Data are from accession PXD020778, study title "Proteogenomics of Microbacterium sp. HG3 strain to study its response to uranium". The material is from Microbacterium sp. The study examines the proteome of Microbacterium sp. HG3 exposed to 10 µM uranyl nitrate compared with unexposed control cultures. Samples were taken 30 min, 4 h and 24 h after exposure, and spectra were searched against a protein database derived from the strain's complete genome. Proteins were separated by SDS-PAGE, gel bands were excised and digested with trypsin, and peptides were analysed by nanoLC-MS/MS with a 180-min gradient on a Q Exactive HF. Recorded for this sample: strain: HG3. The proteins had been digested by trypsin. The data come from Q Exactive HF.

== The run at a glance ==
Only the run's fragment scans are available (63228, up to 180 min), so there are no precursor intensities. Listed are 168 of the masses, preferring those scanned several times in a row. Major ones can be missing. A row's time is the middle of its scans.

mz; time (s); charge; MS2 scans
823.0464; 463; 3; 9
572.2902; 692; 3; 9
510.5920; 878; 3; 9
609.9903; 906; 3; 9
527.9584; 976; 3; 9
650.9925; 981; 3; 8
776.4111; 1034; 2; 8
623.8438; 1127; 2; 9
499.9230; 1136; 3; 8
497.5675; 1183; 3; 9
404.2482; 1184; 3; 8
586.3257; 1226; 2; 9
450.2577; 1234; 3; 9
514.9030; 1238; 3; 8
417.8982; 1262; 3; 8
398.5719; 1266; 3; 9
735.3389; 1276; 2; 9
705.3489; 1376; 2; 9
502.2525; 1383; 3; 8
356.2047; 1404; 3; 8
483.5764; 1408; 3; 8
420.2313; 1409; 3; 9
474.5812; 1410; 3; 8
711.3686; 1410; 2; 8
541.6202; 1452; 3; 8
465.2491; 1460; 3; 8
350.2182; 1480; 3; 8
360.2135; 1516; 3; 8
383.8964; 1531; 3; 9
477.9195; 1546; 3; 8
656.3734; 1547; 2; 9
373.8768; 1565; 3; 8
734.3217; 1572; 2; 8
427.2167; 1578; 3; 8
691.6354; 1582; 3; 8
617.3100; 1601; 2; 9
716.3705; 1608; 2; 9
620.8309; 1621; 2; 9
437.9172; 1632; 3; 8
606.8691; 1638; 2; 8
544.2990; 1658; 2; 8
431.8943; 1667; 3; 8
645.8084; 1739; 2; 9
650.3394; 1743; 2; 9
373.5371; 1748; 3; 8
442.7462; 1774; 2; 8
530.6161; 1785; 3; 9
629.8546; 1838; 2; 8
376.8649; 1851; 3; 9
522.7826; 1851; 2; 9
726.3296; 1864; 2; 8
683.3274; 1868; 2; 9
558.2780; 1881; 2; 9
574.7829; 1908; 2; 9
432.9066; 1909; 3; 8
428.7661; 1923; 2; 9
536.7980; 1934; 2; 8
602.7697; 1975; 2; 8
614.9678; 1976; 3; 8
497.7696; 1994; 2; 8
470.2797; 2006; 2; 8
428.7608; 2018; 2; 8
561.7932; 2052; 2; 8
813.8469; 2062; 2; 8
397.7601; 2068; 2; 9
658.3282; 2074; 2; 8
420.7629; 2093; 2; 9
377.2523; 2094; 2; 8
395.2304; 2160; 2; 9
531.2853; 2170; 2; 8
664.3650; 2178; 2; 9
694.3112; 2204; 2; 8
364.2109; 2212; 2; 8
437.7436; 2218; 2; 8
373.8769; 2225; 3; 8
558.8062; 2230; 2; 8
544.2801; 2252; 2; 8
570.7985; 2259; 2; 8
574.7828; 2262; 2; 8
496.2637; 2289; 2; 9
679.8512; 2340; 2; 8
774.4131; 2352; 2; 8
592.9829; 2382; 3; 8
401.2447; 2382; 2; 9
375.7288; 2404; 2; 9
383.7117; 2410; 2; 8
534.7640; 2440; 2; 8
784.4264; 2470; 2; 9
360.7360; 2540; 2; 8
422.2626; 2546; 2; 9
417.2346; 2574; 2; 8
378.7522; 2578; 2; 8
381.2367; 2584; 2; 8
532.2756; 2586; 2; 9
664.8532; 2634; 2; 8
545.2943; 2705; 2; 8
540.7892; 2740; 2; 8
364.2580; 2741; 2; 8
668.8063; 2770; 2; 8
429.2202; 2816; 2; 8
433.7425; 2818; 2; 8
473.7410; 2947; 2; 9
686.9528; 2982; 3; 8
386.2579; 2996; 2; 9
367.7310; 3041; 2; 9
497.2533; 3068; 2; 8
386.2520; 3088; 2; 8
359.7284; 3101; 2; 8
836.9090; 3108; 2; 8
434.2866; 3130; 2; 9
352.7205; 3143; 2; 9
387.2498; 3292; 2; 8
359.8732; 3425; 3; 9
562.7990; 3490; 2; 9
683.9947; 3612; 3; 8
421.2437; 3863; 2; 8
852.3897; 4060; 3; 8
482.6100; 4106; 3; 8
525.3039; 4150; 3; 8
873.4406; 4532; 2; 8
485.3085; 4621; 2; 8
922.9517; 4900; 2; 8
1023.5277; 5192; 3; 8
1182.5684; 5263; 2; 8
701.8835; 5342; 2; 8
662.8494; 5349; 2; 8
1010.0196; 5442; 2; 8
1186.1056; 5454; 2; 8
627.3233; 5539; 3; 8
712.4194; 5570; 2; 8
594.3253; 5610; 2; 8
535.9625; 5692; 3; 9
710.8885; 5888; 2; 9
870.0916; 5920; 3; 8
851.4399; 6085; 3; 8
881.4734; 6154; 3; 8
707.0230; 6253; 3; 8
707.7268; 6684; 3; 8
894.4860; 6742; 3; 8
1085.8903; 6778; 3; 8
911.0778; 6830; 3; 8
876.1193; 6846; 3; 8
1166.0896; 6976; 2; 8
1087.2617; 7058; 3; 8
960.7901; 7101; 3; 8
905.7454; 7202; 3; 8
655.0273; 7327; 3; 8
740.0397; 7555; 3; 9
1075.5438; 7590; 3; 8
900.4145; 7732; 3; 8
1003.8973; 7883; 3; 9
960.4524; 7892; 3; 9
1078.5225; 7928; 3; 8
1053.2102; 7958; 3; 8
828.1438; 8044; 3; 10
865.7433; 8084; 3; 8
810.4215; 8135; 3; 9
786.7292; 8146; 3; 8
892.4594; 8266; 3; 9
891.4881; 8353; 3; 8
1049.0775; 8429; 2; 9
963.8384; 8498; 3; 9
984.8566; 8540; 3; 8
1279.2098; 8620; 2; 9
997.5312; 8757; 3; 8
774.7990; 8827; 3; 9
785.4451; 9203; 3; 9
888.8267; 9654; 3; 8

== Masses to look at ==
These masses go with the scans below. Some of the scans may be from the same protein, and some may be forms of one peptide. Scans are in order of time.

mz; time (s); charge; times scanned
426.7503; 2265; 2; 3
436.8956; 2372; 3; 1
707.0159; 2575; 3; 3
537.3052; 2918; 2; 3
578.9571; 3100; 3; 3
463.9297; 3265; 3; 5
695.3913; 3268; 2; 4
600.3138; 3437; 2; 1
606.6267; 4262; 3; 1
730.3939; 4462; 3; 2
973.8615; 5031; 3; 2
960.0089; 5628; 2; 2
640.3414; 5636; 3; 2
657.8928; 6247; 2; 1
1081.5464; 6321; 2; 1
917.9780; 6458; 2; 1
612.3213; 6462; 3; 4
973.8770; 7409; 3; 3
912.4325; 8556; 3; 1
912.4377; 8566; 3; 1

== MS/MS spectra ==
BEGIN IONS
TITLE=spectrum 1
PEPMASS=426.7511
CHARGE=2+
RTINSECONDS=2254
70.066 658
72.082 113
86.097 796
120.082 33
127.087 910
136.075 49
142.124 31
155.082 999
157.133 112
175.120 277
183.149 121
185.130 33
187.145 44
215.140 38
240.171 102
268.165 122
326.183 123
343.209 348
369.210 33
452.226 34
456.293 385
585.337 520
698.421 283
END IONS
Proposed sequence: GPLELPAR, probability 99%
Peak identities: immonium P (70.066), immonium L/I (86.097), a2 (127.087), b2 (155.082), y1 (175.120), a3 (240.171), b3 (268.165), y3-NH3 (326.183), y3 (343.209), y4 (456.293), y5 (585.337), y6 (698.421)

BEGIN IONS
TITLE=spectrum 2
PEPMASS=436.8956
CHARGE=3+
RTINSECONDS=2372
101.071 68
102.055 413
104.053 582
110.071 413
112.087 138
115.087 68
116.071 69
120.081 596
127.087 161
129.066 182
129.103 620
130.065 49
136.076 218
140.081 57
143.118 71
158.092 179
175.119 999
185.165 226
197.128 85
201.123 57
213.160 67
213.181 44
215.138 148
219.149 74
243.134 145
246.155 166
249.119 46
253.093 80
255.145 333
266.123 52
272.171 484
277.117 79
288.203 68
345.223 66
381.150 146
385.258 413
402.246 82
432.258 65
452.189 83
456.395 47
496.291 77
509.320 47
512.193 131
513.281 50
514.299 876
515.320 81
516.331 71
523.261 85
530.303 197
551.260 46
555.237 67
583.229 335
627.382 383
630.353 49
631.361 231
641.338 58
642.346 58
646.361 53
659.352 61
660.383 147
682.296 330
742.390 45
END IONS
Proposed sequence: MGAHDAVIEIPR, probability 99%
Peak identities: GA-CO internal (101.071), immonium E (102.055), immonium M (104.053), immonium H (110.071), immonium R-NH3 (112.087), GA internal (129.066), y1-NH3 (158.092), y1 (175.119), VI-CO internal (185.165), VI internal (213.160), IE-CO internal (215.138), IE internal (243.134), HD internal (253.093), y2-NH3 (255.145), GAH internal (266.123), y2 (272.171), GAHD internal (381.150), y3 (385.258), y4-H2O (496.291), b5 (512.193), y4 (514.299), a6 (555.237), b6 (583.229), y5 (627.382), b7 (682.296)

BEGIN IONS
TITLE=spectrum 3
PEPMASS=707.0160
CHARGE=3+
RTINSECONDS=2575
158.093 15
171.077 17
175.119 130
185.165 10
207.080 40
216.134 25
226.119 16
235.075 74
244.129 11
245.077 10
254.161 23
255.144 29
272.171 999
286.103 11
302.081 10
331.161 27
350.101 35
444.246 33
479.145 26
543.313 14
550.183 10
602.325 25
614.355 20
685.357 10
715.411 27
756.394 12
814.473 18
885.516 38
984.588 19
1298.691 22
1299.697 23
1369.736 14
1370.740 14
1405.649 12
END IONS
Proposed sequence: M[+15.9949]SDEAGGDDKLVAVLSKDPR, probability 99%
Peak identities: y1-NH3 (158.093), b2-CH4SO (171.077), y1 (175.119), a2 (207.080), SK internal (216.134), b2 (235.075), DK internal (244.129), DE internal (245.077), y2-H2O (254.161), y2-NH3 (255.144), y2 (272.171), b3-CH4SO (286.103), SKD internal (331.161), b3 (350.101), LSKD internal (444.246), b4 (479.145), b5 (550.183), y5 (602.325), y6 (715.411), y7 (814.473), y8 (885.516), y9 (984.588)

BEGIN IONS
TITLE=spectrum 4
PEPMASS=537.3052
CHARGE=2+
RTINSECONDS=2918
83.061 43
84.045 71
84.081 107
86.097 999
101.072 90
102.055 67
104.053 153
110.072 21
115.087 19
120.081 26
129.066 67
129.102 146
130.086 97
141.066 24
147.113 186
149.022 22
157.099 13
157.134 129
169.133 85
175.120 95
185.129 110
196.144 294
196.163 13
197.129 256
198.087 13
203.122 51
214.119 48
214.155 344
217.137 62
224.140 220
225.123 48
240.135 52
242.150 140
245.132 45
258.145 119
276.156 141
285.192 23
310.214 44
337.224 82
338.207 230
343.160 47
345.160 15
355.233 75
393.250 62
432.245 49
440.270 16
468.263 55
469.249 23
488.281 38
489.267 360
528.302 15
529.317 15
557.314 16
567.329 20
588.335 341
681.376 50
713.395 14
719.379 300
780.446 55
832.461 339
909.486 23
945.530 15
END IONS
Proposed sequence: QLLMVGGVEK, probability 99%
Peak identities: immonium E-H2O (84.045), immonium K-NH3 (84.081), immonium L/I (86.097), a1 (101.072), immonium E (102.055), immonium M (104.053), y1-H2O (129.102), y1-NH3 (130.086), y1 (147.113), VGG internal (214.119), a2 (214.155), LM-CO internal (217.137), b2-H2O (224.140), b2-NH3 (225.123), b2 (242.150), LM internal (245.132), y2-H2O (258.145), y2 (276.156), b3-H2O (337.224), b3-NH3 (338.207), GGVE internal (343.160), MVGG internal (345.160), b3 (355.233), y4 (432.245), b4-H2O (468.263), b4-NH3 (469.249), y5 (489.267), precursor-H2O^2 (528.302), b5-H2O (567.329), y6 (588.335), b7-H2O (681.376), y7 (719.379), b8-H2O (780.446), y8 (832.461), b9-H2O (909.486)

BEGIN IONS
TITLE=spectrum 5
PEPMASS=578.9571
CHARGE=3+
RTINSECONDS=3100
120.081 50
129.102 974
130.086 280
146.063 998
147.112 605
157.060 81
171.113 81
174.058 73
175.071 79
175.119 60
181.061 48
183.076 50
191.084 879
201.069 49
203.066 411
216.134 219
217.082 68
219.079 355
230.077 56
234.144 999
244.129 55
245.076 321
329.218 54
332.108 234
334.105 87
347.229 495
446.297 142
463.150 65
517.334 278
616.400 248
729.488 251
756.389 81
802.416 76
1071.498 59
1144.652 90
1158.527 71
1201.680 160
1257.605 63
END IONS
Proposed sequence: MSDEAGGDDKLVAVLSK, probability 99%
Peak identities: y1-H2O (129.102), y1-NH3 (130.086), y1 (147.112), VA internal (171.113), SD-CO internal (175.071), a2 (191.084), b2-H2O (201.069), SD internal (203.066), y2-H2O (216.134), DE-CO internal (217.082), b2 (219.079), GGD internal (230.077), y2 (234.144), DK internal (244.129), DE internal (245.076), y3-H2O (329.218), SDE internal (332.108), b3 (334.105), y3 (347.229), y4 (446.297), b4 (463.150), y5 (517.334), y6 (616.400), y7 (729.488), y16^2 (802.416), y11 (1144.652), y12 (1201.680)

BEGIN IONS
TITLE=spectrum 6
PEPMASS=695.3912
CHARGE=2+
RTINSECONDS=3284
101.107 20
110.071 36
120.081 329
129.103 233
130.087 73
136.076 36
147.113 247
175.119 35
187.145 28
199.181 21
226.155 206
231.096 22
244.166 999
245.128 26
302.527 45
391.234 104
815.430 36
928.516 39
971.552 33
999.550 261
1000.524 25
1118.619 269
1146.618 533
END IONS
Proposed sequence: TESIREVIAFPK, probability 99%
Peak identities: immonium K (101.107), immonium F (120.081), y1-H2O (129.103), y1-NH3 (130.087), y1 (147.113), y2-H2O (226.155), b2 (231.096), y2 (244.166), FP internal (245.128), y3 (391.234), b7 (815.430), b8 (928.516), a9 (971.552), b9 (999.550), a10 (1118.619), b10 (1146.618)

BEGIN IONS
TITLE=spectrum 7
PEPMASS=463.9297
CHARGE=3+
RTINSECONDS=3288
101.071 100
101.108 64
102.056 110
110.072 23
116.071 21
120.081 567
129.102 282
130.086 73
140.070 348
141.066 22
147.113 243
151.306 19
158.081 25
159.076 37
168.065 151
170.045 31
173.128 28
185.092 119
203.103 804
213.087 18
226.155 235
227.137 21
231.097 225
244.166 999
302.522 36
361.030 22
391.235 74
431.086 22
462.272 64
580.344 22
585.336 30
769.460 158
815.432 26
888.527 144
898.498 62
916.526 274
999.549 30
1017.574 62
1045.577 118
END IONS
Same neutral mass as scan 6, at another charge and at about the same time. The peaks in common include scan 6's b2, b7, b9, y1, y2 and y3.
Proposed sequence: TESIREVIAFPK, probability 99%
Peak identities: immonium K (101.108), immonium E (102.056), immonium F (120.081), y1-H2O (129.102), y1-NH3 (130.086), y1 (147.113), a2 (203.103), b2-H2O (213.087), y2-H2O (226.155), y2-NH3 (227.137), b2 (231.097), y2 (244.166), y3 (391.235), y4 (462.272), y10^2 (580.344), b7 (815.432), b9 (999.549)

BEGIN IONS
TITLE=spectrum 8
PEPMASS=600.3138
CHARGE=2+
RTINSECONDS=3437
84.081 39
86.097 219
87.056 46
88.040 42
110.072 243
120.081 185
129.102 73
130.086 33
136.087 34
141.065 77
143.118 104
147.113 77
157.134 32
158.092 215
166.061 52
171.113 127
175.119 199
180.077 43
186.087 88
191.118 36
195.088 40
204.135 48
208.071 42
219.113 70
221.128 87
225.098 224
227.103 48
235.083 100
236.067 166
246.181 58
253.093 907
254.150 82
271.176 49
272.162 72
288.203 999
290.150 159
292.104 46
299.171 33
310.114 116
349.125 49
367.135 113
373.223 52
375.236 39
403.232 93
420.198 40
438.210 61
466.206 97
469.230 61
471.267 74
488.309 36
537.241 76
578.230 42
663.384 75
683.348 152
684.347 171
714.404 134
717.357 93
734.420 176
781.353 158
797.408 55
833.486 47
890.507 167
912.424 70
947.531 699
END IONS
Proposed sequence: DHGGVAFIDLR, probability 99%
Peak identities: immonium L/I (86.097), a1 (88.040), immonium H (110.072), immonium F (120.081), VA-CO internal (143.118), y1-NH3 (158.092), VA internal (171.113), y1 (175.119), AF-CO internal (191.118), HG internal (195.088), AF internal (219.113), a2 (225.098), b2-H2O (235.083), b2 (253.093), y2-NH3 (271.176), y2 (288.203), b3-H2O (292.104), b3 (310.114), b4-H2O (349.125), b4 (367.135), y3 (403.232), a5 (438.210), b5 (466.206), b6 (537.241), y5 (663.384), y6 (734.420), y7 (833.486), y8 (890.507), b9 (912.424), y9 (947.531)

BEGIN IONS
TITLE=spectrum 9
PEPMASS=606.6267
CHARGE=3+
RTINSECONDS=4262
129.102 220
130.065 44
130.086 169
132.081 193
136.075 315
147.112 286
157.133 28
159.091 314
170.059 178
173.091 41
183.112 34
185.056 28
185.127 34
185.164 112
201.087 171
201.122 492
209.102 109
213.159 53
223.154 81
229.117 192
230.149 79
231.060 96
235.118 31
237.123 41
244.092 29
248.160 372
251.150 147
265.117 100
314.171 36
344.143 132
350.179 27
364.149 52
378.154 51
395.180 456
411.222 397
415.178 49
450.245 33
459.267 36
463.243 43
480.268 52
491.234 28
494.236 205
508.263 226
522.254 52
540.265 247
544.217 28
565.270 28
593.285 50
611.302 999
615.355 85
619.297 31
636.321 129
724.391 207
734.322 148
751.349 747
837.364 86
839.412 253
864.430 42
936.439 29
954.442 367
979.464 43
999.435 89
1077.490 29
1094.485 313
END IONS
Proposed sequence: WAHIQDIDDIAEYTK, probability 99%
Peak identities: y1-H2O (129.102), y1-NH3 (130.086), immonium Y (136.075), y1 (147.112), IA-CO internal (157.133), immonium W (159.091), AE-CO internal (173.091), IA internal (185.127), AE internal (201.087), DI-CO internal (201.122), AH internal (209.102), HI-CO internal (223.154), DI internal (229.117), y2-H2O (230.149), DD internal (231.060), YT-CO internal (237.123), QD internal (244.092), y2 (248.160), HI internal (251.150), YT internal (265.117), IAE internal (314.171), DID internal (344.143), AEY internal (364.149), b3 (395.180), y3 (411.222), DDIA internal (415.178), AHIQ internal (450.245), a4 (480.268), HIQD internal (494.236), b4 (508.263), y4-H2O (522.254), y4 (540.265), y5-H2O (593.285), y5 (611.302), b5-NH3 (619.297), b5 (636.321), y6 (724.391), b6-NH3 (734.322), b6 (751.349), y7 (839.412), b7 (864.430), y8 (954.442), b8 (979.464), b9 (1094.485)

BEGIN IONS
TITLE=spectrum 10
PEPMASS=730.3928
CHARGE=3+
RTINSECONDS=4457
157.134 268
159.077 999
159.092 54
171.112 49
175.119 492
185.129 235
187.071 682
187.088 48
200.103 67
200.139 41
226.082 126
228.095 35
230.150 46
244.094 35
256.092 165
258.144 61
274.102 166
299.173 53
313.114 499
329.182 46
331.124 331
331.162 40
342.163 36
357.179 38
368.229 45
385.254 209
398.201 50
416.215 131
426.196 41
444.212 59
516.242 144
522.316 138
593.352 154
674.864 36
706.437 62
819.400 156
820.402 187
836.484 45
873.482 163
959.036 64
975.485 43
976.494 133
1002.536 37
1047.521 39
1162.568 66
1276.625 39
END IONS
Proposed sequence: DASGIAQVVIRDEEIAHPLR, probability 99%
Peak identities: IA-CO internal (157.134), a2 (159.077), GI internal (171.112), y1 (175.119), IA internal (185.129), b2 (187.071), AQ internal (200.103), b3-H2O (256.092), SGI internal (258.144), b3 (274.102), AQV internal (299.173), b4-H2O (313.114), ASGI internal (329.182), b4 (331.124), y3-NH3 (368.229), y3 (385.254), a5 (416.215), b5-H2O (426.196), b5 (444.212), y4 (522.316), y5 (593.352), y11^2 (674.864), y6 (706.437), y15^2 (873.482)

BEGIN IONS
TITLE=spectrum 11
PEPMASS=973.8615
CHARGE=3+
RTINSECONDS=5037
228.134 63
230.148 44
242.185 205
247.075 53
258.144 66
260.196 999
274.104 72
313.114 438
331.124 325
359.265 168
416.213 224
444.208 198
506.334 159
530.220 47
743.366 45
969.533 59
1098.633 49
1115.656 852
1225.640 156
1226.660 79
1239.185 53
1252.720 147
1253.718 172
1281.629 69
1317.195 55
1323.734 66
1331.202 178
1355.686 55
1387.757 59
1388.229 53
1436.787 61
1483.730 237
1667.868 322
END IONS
Relative to scan 10, the neutral mass is about 730.41 Da heavier. The peaks in common include scan 10's b3, b4 and b5. Moved by the same mass: that scan's y3 to 1115.656 (y9 here), y4 to 1252.720 (y10 here).
Proposed sequence: DASGIAQVVIRDEEIAHPLRNEFVLK, probability 90%
Peak identities: QV internal (228.134), y2-H2O (242.185), SGI internal (258.144), y2 (260.196), b3 (274.104), b4-H2O (313.114), b4 (331.124), y3 (359.265), a5 (416.213), b5 (444.208), y4 (506.334), RDEE internal (530.220), y9-NH3 (1098.633), y9 (1115.656), b12 (1225.640), y10 (1252.720), y10 isotope (1253.718), b14 (1483.730), b16 (1667.868)

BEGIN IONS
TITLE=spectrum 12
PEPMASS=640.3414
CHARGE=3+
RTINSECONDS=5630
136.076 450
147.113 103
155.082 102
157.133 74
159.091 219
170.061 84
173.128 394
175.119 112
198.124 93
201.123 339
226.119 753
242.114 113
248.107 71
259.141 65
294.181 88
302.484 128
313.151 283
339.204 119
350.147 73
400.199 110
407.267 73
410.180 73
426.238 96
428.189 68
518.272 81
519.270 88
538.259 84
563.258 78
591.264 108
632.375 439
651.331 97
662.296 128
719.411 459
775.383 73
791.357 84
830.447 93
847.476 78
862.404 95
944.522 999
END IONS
Proposed sequence: LSPGSWYALPQSPQLFK, probability 99%
Peak identities: immonium Y (136.076), y1 (147.113), PG internal (155.082), immonium W (159.091), a2 (173.128), PQ-CO internal (198.124), b2 (201.123), PQ internal (226.119), SPG internal (242.114), y2 (294.181), PQS internal (313.151), LPQ internal (339.204), WY internal (350.147), y3 (407.267), LPQS internal (426.238), PQSPQ internal (538.259), y5 (632.375), PGSWYA internal (662.296), y6 (719.411), y7-NH3 (830.447), y7 (847.476), b8 (862.404), y8 (944.522)

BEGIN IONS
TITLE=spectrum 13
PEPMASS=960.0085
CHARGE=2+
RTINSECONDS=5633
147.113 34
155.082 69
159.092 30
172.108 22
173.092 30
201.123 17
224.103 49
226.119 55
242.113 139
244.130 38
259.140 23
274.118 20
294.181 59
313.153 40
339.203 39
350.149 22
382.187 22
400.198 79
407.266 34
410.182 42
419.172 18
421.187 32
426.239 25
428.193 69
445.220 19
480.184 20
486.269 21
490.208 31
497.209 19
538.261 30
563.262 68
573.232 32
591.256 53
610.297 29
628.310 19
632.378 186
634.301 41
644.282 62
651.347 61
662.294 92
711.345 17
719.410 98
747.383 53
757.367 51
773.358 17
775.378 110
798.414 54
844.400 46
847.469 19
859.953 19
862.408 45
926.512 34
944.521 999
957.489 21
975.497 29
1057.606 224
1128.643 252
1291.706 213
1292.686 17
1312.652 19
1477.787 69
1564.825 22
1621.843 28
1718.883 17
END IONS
Same neutral mass as scan 12, at another charge and at about the same time. The peaks in common include that scan's b8, y1, y2, y3, y5, y6, y7 and y8.
Proposed sequence: LSPGSWYALPQSPQLFK, probability 99%
Peak identities: y1 (147.113), PG internal (155.082), immonium W (159.092), b2 (201.123), SPG-H2O internal (224.103), PQ internal (226.119), SPG internal (242.113), SW internal (274.118), y2 (294.181), PQS internal (313.153), LPQ internal (339.203), WY internal (350.149), y3 (407.266), WYA internal (421.187), LPQS internal (426.239), PGSW internal (428.193), PQLF internal (486.269), PQSPQ internal (538.261), PGSWY internal (591.256), b6-H2O (610.297), b6 (628.310), y5 (632.378), PQSPQL internal (651.347), PGSWYA internal (662.294), y6 (719.410), b7-H2O (773.358), b8-H2O (844.400), y7 (847.469), y15^2 (859.953), b8 (862.408), y8-H2O (926.512), y8 (944.521), b9-H2O (957.489), b9 (975.497), y9 (1057.606), y10 (1128.643), y11 (1291.706), y12 (1477.787), y13 (1564.825), y14 (1621.843), y15 (1718.883)

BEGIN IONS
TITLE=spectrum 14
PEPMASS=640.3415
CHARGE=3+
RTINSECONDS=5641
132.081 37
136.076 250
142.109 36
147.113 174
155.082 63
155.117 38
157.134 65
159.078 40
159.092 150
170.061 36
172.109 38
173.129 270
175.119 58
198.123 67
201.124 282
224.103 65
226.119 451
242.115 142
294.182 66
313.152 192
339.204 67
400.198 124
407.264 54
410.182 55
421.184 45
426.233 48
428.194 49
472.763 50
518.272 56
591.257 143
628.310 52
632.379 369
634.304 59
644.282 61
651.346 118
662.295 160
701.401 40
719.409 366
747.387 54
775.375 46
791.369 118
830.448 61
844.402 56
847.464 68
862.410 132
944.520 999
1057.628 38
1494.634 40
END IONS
Same neutral mass as scan 13, in a different charge state and at about the same time. The peaks in common include that scan's b8, y1, y2, y3, y5, y6, y7 and y8.
Proposed sequence: LSPGSWYALPQSPQLFK, probability 99%
Peak identities: immonium Y (136.076), y1 (147.113), PG internal (155.082), immonium W (159.092), a2 (173.129), PQ-CO internal (198.123), b2 (201.124), SPG-H2O internal (224.103), PQ internal (226.119), SPG internal (242.115), y2 (294.182), PQS internal (313.152), LPQ internal (339.204), y3 (407.264), WYA internal (421.184), LPQS internal (426.233), PGSW internal (428.194), y8^2 (472.763), PGSWY internal (591.257), b6 (628.310), y5 (632.379), PQSPQL internal (651.346), PGSWYA internal (662.295), y6-H2O (701.401), y6 (719.409), b7 (791.369), y7-NH3 (830.448), b8-H2O (844.402), y7 (847.464), b8 (862.410), y8 (944.520)

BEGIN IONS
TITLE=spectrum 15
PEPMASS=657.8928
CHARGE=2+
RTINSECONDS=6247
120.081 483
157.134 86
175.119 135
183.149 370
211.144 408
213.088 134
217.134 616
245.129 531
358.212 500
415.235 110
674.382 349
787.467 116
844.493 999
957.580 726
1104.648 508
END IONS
Proposed sequence: LPFLGIVDTIAR, probability 99%
Peak identities: immonium F (120.081), y1 (175.119), a2 (183.149), b2 (211.144), PF-CO internal (217.134), PF internal (245.129), b3 (358.212), PFLG internal (415.235), y6 (674.382), y7 (787.467), y8 (844.493), y9 (957.580), y10 (1104.648)

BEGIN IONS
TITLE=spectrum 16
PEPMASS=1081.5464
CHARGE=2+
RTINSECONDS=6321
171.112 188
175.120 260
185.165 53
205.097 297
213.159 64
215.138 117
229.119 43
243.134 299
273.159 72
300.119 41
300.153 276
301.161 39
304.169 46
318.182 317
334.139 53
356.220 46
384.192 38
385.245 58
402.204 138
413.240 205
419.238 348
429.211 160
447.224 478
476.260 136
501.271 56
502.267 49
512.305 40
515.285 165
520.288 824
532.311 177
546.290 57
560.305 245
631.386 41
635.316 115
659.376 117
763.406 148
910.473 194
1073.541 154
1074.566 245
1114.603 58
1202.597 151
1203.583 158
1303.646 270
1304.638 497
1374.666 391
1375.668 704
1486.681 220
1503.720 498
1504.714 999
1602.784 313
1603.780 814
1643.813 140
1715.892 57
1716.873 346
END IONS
Proposed sequence: FGLELVEATEYFKDTPFR, probability 99%
Peak identities: GL internal (171.112), y1 (175.120), LV-CO internal (185.165), b2 (205.097), LV internal (213.159), LE-CO internal (215.138), VE internal (229.119), LE internal (243.134), GLE internal (300.153), b3 (318.182), LEL internal (356.220), GLEL internal (413.240), y3 (419.238), b4-H2O (429.211), b4 (447.224), y4 (520.288), a5 (532.311), b5 (560.305), a6 (631.386), y5 (635.316), b6 (659.376), y6 (763.406), y7 (910.473), y8 (1073.541), y9 (1202.597), y10 (1303.646), y11 (1374.666), y12-NH3 (1486.681), y12 (1503.720), y13 (1602.784), y14 (1715.892)

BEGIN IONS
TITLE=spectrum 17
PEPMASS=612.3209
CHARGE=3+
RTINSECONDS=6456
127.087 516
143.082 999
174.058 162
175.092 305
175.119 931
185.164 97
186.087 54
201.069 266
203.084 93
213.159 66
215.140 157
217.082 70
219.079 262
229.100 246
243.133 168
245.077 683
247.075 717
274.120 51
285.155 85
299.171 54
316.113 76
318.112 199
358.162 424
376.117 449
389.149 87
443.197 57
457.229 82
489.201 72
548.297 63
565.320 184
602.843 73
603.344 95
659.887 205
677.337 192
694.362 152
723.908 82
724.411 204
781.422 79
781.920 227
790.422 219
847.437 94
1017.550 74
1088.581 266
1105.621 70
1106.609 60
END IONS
Proposed sequence: AAMDELVANLIEAYRR, probability 99%
Peak identities: b2 (143.082), y1 (175.119), b3 (274.120), VAN internal (285.155), ANL internal (299.171), AMD internal (318.112), DEL internal (358.162), MDE internal (376.117), b4 (389.149), DELV internal (457.229), MDEL internal (489.201), y4-NH3 (548.297), y4 (565.320), y10^2 (602.843), y10^2 isotope (603.344), y5-NH3 (677.337), y5 (694.362), y12^2 (723.908), y13^2 (781.422), y6-NH3 (790.422), y8-NH3 (1017.550), y9-NH3 (1088.581), y9 (1105.621)

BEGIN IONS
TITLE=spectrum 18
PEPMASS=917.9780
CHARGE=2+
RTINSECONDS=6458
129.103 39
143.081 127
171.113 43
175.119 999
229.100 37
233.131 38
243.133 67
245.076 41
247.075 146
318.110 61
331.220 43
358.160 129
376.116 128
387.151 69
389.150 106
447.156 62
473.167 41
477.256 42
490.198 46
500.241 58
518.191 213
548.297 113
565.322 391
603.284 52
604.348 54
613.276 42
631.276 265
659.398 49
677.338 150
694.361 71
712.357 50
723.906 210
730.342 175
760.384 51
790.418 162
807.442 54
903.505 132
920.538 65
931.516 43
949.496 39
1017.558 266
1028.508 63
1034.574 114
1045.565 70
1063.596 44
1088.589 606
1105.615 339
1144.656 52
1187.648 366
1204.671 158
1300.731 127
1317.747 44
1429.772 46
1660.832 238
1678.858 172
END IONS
The same neutral mass as scan 17, in a different charge state and at about the same time. Shared peaks include scan 17's b2, b4, y1, y4, y5, y9 and y12^2.
Proposed sequence: AAMDELVANLIEAYRR, probability 99%
Peak identities: b2 (143.081), VA internal (171.113), y1 (175.119), EL internal (243.133), DE internal (245.076), MD internal (247.075), AMD internal (318.110), y2 (331.220), DEL internal (358.160), MDE internal (376.116), b4 (389.150), AMDE internal (447.156), y3-NH3 (477.256), a5 (490.198), b5 (518.191), y4-NH3 (548.297), y4 (565.322), a6 (603.284), b6-H2O (613.276), b6 (631.276), y5-NH3 (677.338), y5 (694.361), y12^2 (723.906), b7 (730.342), y6-NH3 (790.418), y6 (807.442), y7-NH3 (903.505), y7 (920.538), y8-NH3 (1017.558), b10 (1028.508), y8 (1034.574), y9-NH3 (1088.589), y9 (1105.615), y10-NH3 (1187.648), y10 (1204.671), y11-NH3 (1300.731), y11 (1317.747), y12-NH3 (1429.772), b15 (1660.832)

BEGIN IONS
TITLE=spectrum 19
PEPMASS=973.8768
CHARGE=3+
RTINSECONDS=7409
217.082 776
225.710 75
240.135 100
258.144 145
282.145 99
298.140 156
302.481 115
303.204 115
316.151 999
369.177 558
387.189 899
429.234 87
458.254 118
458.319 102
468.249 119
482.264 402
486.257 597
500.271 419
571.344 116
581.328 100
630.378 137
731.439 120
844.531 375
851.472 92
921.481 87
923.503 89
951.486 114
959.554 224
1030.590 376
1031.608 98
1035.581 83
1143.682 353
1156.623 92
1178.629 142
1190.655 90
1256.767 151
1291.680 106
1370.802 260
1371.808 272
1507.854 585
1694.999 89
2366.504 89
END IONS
Proposed sequence: EVSAVLPTTSIQSVHNILADLTTAGLIR, probability 70%; or AVSEVLPTTSIQSVHNILADLTTAGLIR, probability 15%
Different peptides fit this precursor.
Peak identities (best match): VSA-H2O internal (240.135), VSA internal (258.144), b3-H2O (298.140), b3 (316.151), b4-H2O (369.177), b4 (387.189), b5-H2O (468.249), b5 (486.257), PTTSI internal (500.271), b6-H2O (581.328), y7 (731.439), y8 (844.531), y9 (959.554), y10 (1030.590), y11 (1143.682), y12 (1256.767), y13 (1370.802), y13 isotope (1371.808), y14 (1507.854)

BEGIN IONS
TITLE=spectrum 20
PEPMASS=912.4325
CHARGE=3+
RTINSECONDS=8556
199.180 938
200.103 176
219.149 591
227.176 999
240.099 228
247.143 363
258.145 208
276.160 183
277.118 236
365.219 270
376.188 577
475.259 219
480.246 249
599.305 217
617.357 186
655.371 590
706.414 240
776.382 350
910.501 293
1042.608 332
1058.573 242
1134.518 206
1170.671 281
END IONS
Proposed sequence: VFEVMGISDEQADEQFGFLLDAFK, probability 90%
Peak identities: a2 (219.149), b2 (247.143), GIS internal (258.145), y3 (365.219), b3 (376.188), b4 (475.259), y4 (480.246), y6 (706.414), y8 (910.501)

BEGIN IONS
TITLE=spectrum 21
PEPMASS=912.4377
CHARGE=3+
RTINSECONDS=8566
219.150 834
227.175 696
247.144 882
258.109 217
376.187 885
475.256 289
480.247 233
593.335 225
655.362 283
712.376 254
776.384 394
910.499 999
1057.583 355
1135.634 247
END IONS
Same precursor as scan 20 and at about the same time. Shared peaks include that scan's b2, b3, b4, y4 and y8.
Proposed sequence: VFEVMGISDEQADEQFGFLLDAFK, probability 90%
Peak identities: a2 (219.150), LL internal (227.175), b2 (247.144), EQ internal (258.109), b3 (376.187), b4 (475.256), y4 (480.247), y5 (593.335), y8 (910.499), y9 (1057.583)

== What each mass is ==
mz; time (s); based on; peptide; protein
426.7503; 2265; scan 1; GPLELPAR; Alpha/beta hydrolase (A0AAJ5V9P6)
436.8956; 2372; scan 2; MGAHDAVIEIPR; Inorganic diphosphatase (A0ACD4B822)
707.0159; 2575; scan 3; M[+15.9949]SDEAGGDDKLVAVLSKDPR; Inorganic diphosphatase (A0ACD4B822)
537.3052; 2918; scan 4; QLLMVGGVEK; aspS
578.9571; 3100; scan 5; MSDEAGGDDKLVAVLSK; Inorganic diphosphatase (A0ACD4B822)
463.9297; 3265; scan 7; TESIREVIAFPK; aspS
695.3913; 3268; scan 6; TESIREVIAFPK; aspS
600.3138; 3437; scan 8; DHGGVAFIDLR; aspS
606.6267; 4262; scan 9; WAHIQDIDDIAEYTK; Inorganic diphosphatase (A0ACD4B822)
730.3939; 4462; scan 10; DASGIAQVVIRDEEIAHPLR; aspS
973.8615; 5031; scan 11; DASGIAQVVIRDEEIAHPLRNEFVLK; aspS
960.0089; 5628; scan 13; LSPGSWYALPQSPQLFK; aspS
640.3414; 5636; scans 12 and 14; LSPGSWYALPQSPQLFK; aspS
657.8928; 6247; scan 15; LPFLGIVDTIAR; -
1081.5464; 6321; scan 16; FGLELVEATEYFKDTPFR; aspS
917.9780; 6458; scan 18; AAMDELVANLIEAYRR; -
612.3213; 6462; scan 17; AAMDELVANLIEAYRR; -
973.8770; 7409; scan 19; EVSAVLPTTSIQSVHNILADLTTAGLIR (uncertain); -
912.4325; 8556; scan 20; VFEVMGISDEQADEQFGFLLDAFK; aspS
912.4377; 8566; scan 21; VFEVMGISDEQADEQFGFLLDAFK; aspS

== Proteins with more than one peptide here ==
- Scans 2, 3, 5 and 9: 4 peptides of Inorganic diphosphatase (NMQ05_02830, A0ACD4B822, Microbacterium maritypicum). These scans cover residues 1-12 and 83-117 of its 163 residues.
- Scans 4, 6, 7, 8, 10, 11, 12, 13, 14, 16, 20 and 21: 8 peptides of Aspartate--tRNA ligase (aspS, A0ACD4B8C9, Microbacterium maritypicum). These scans cover residues 30-66, 184-210, 290-307, 502-525 and 548-559 of its 593 residues.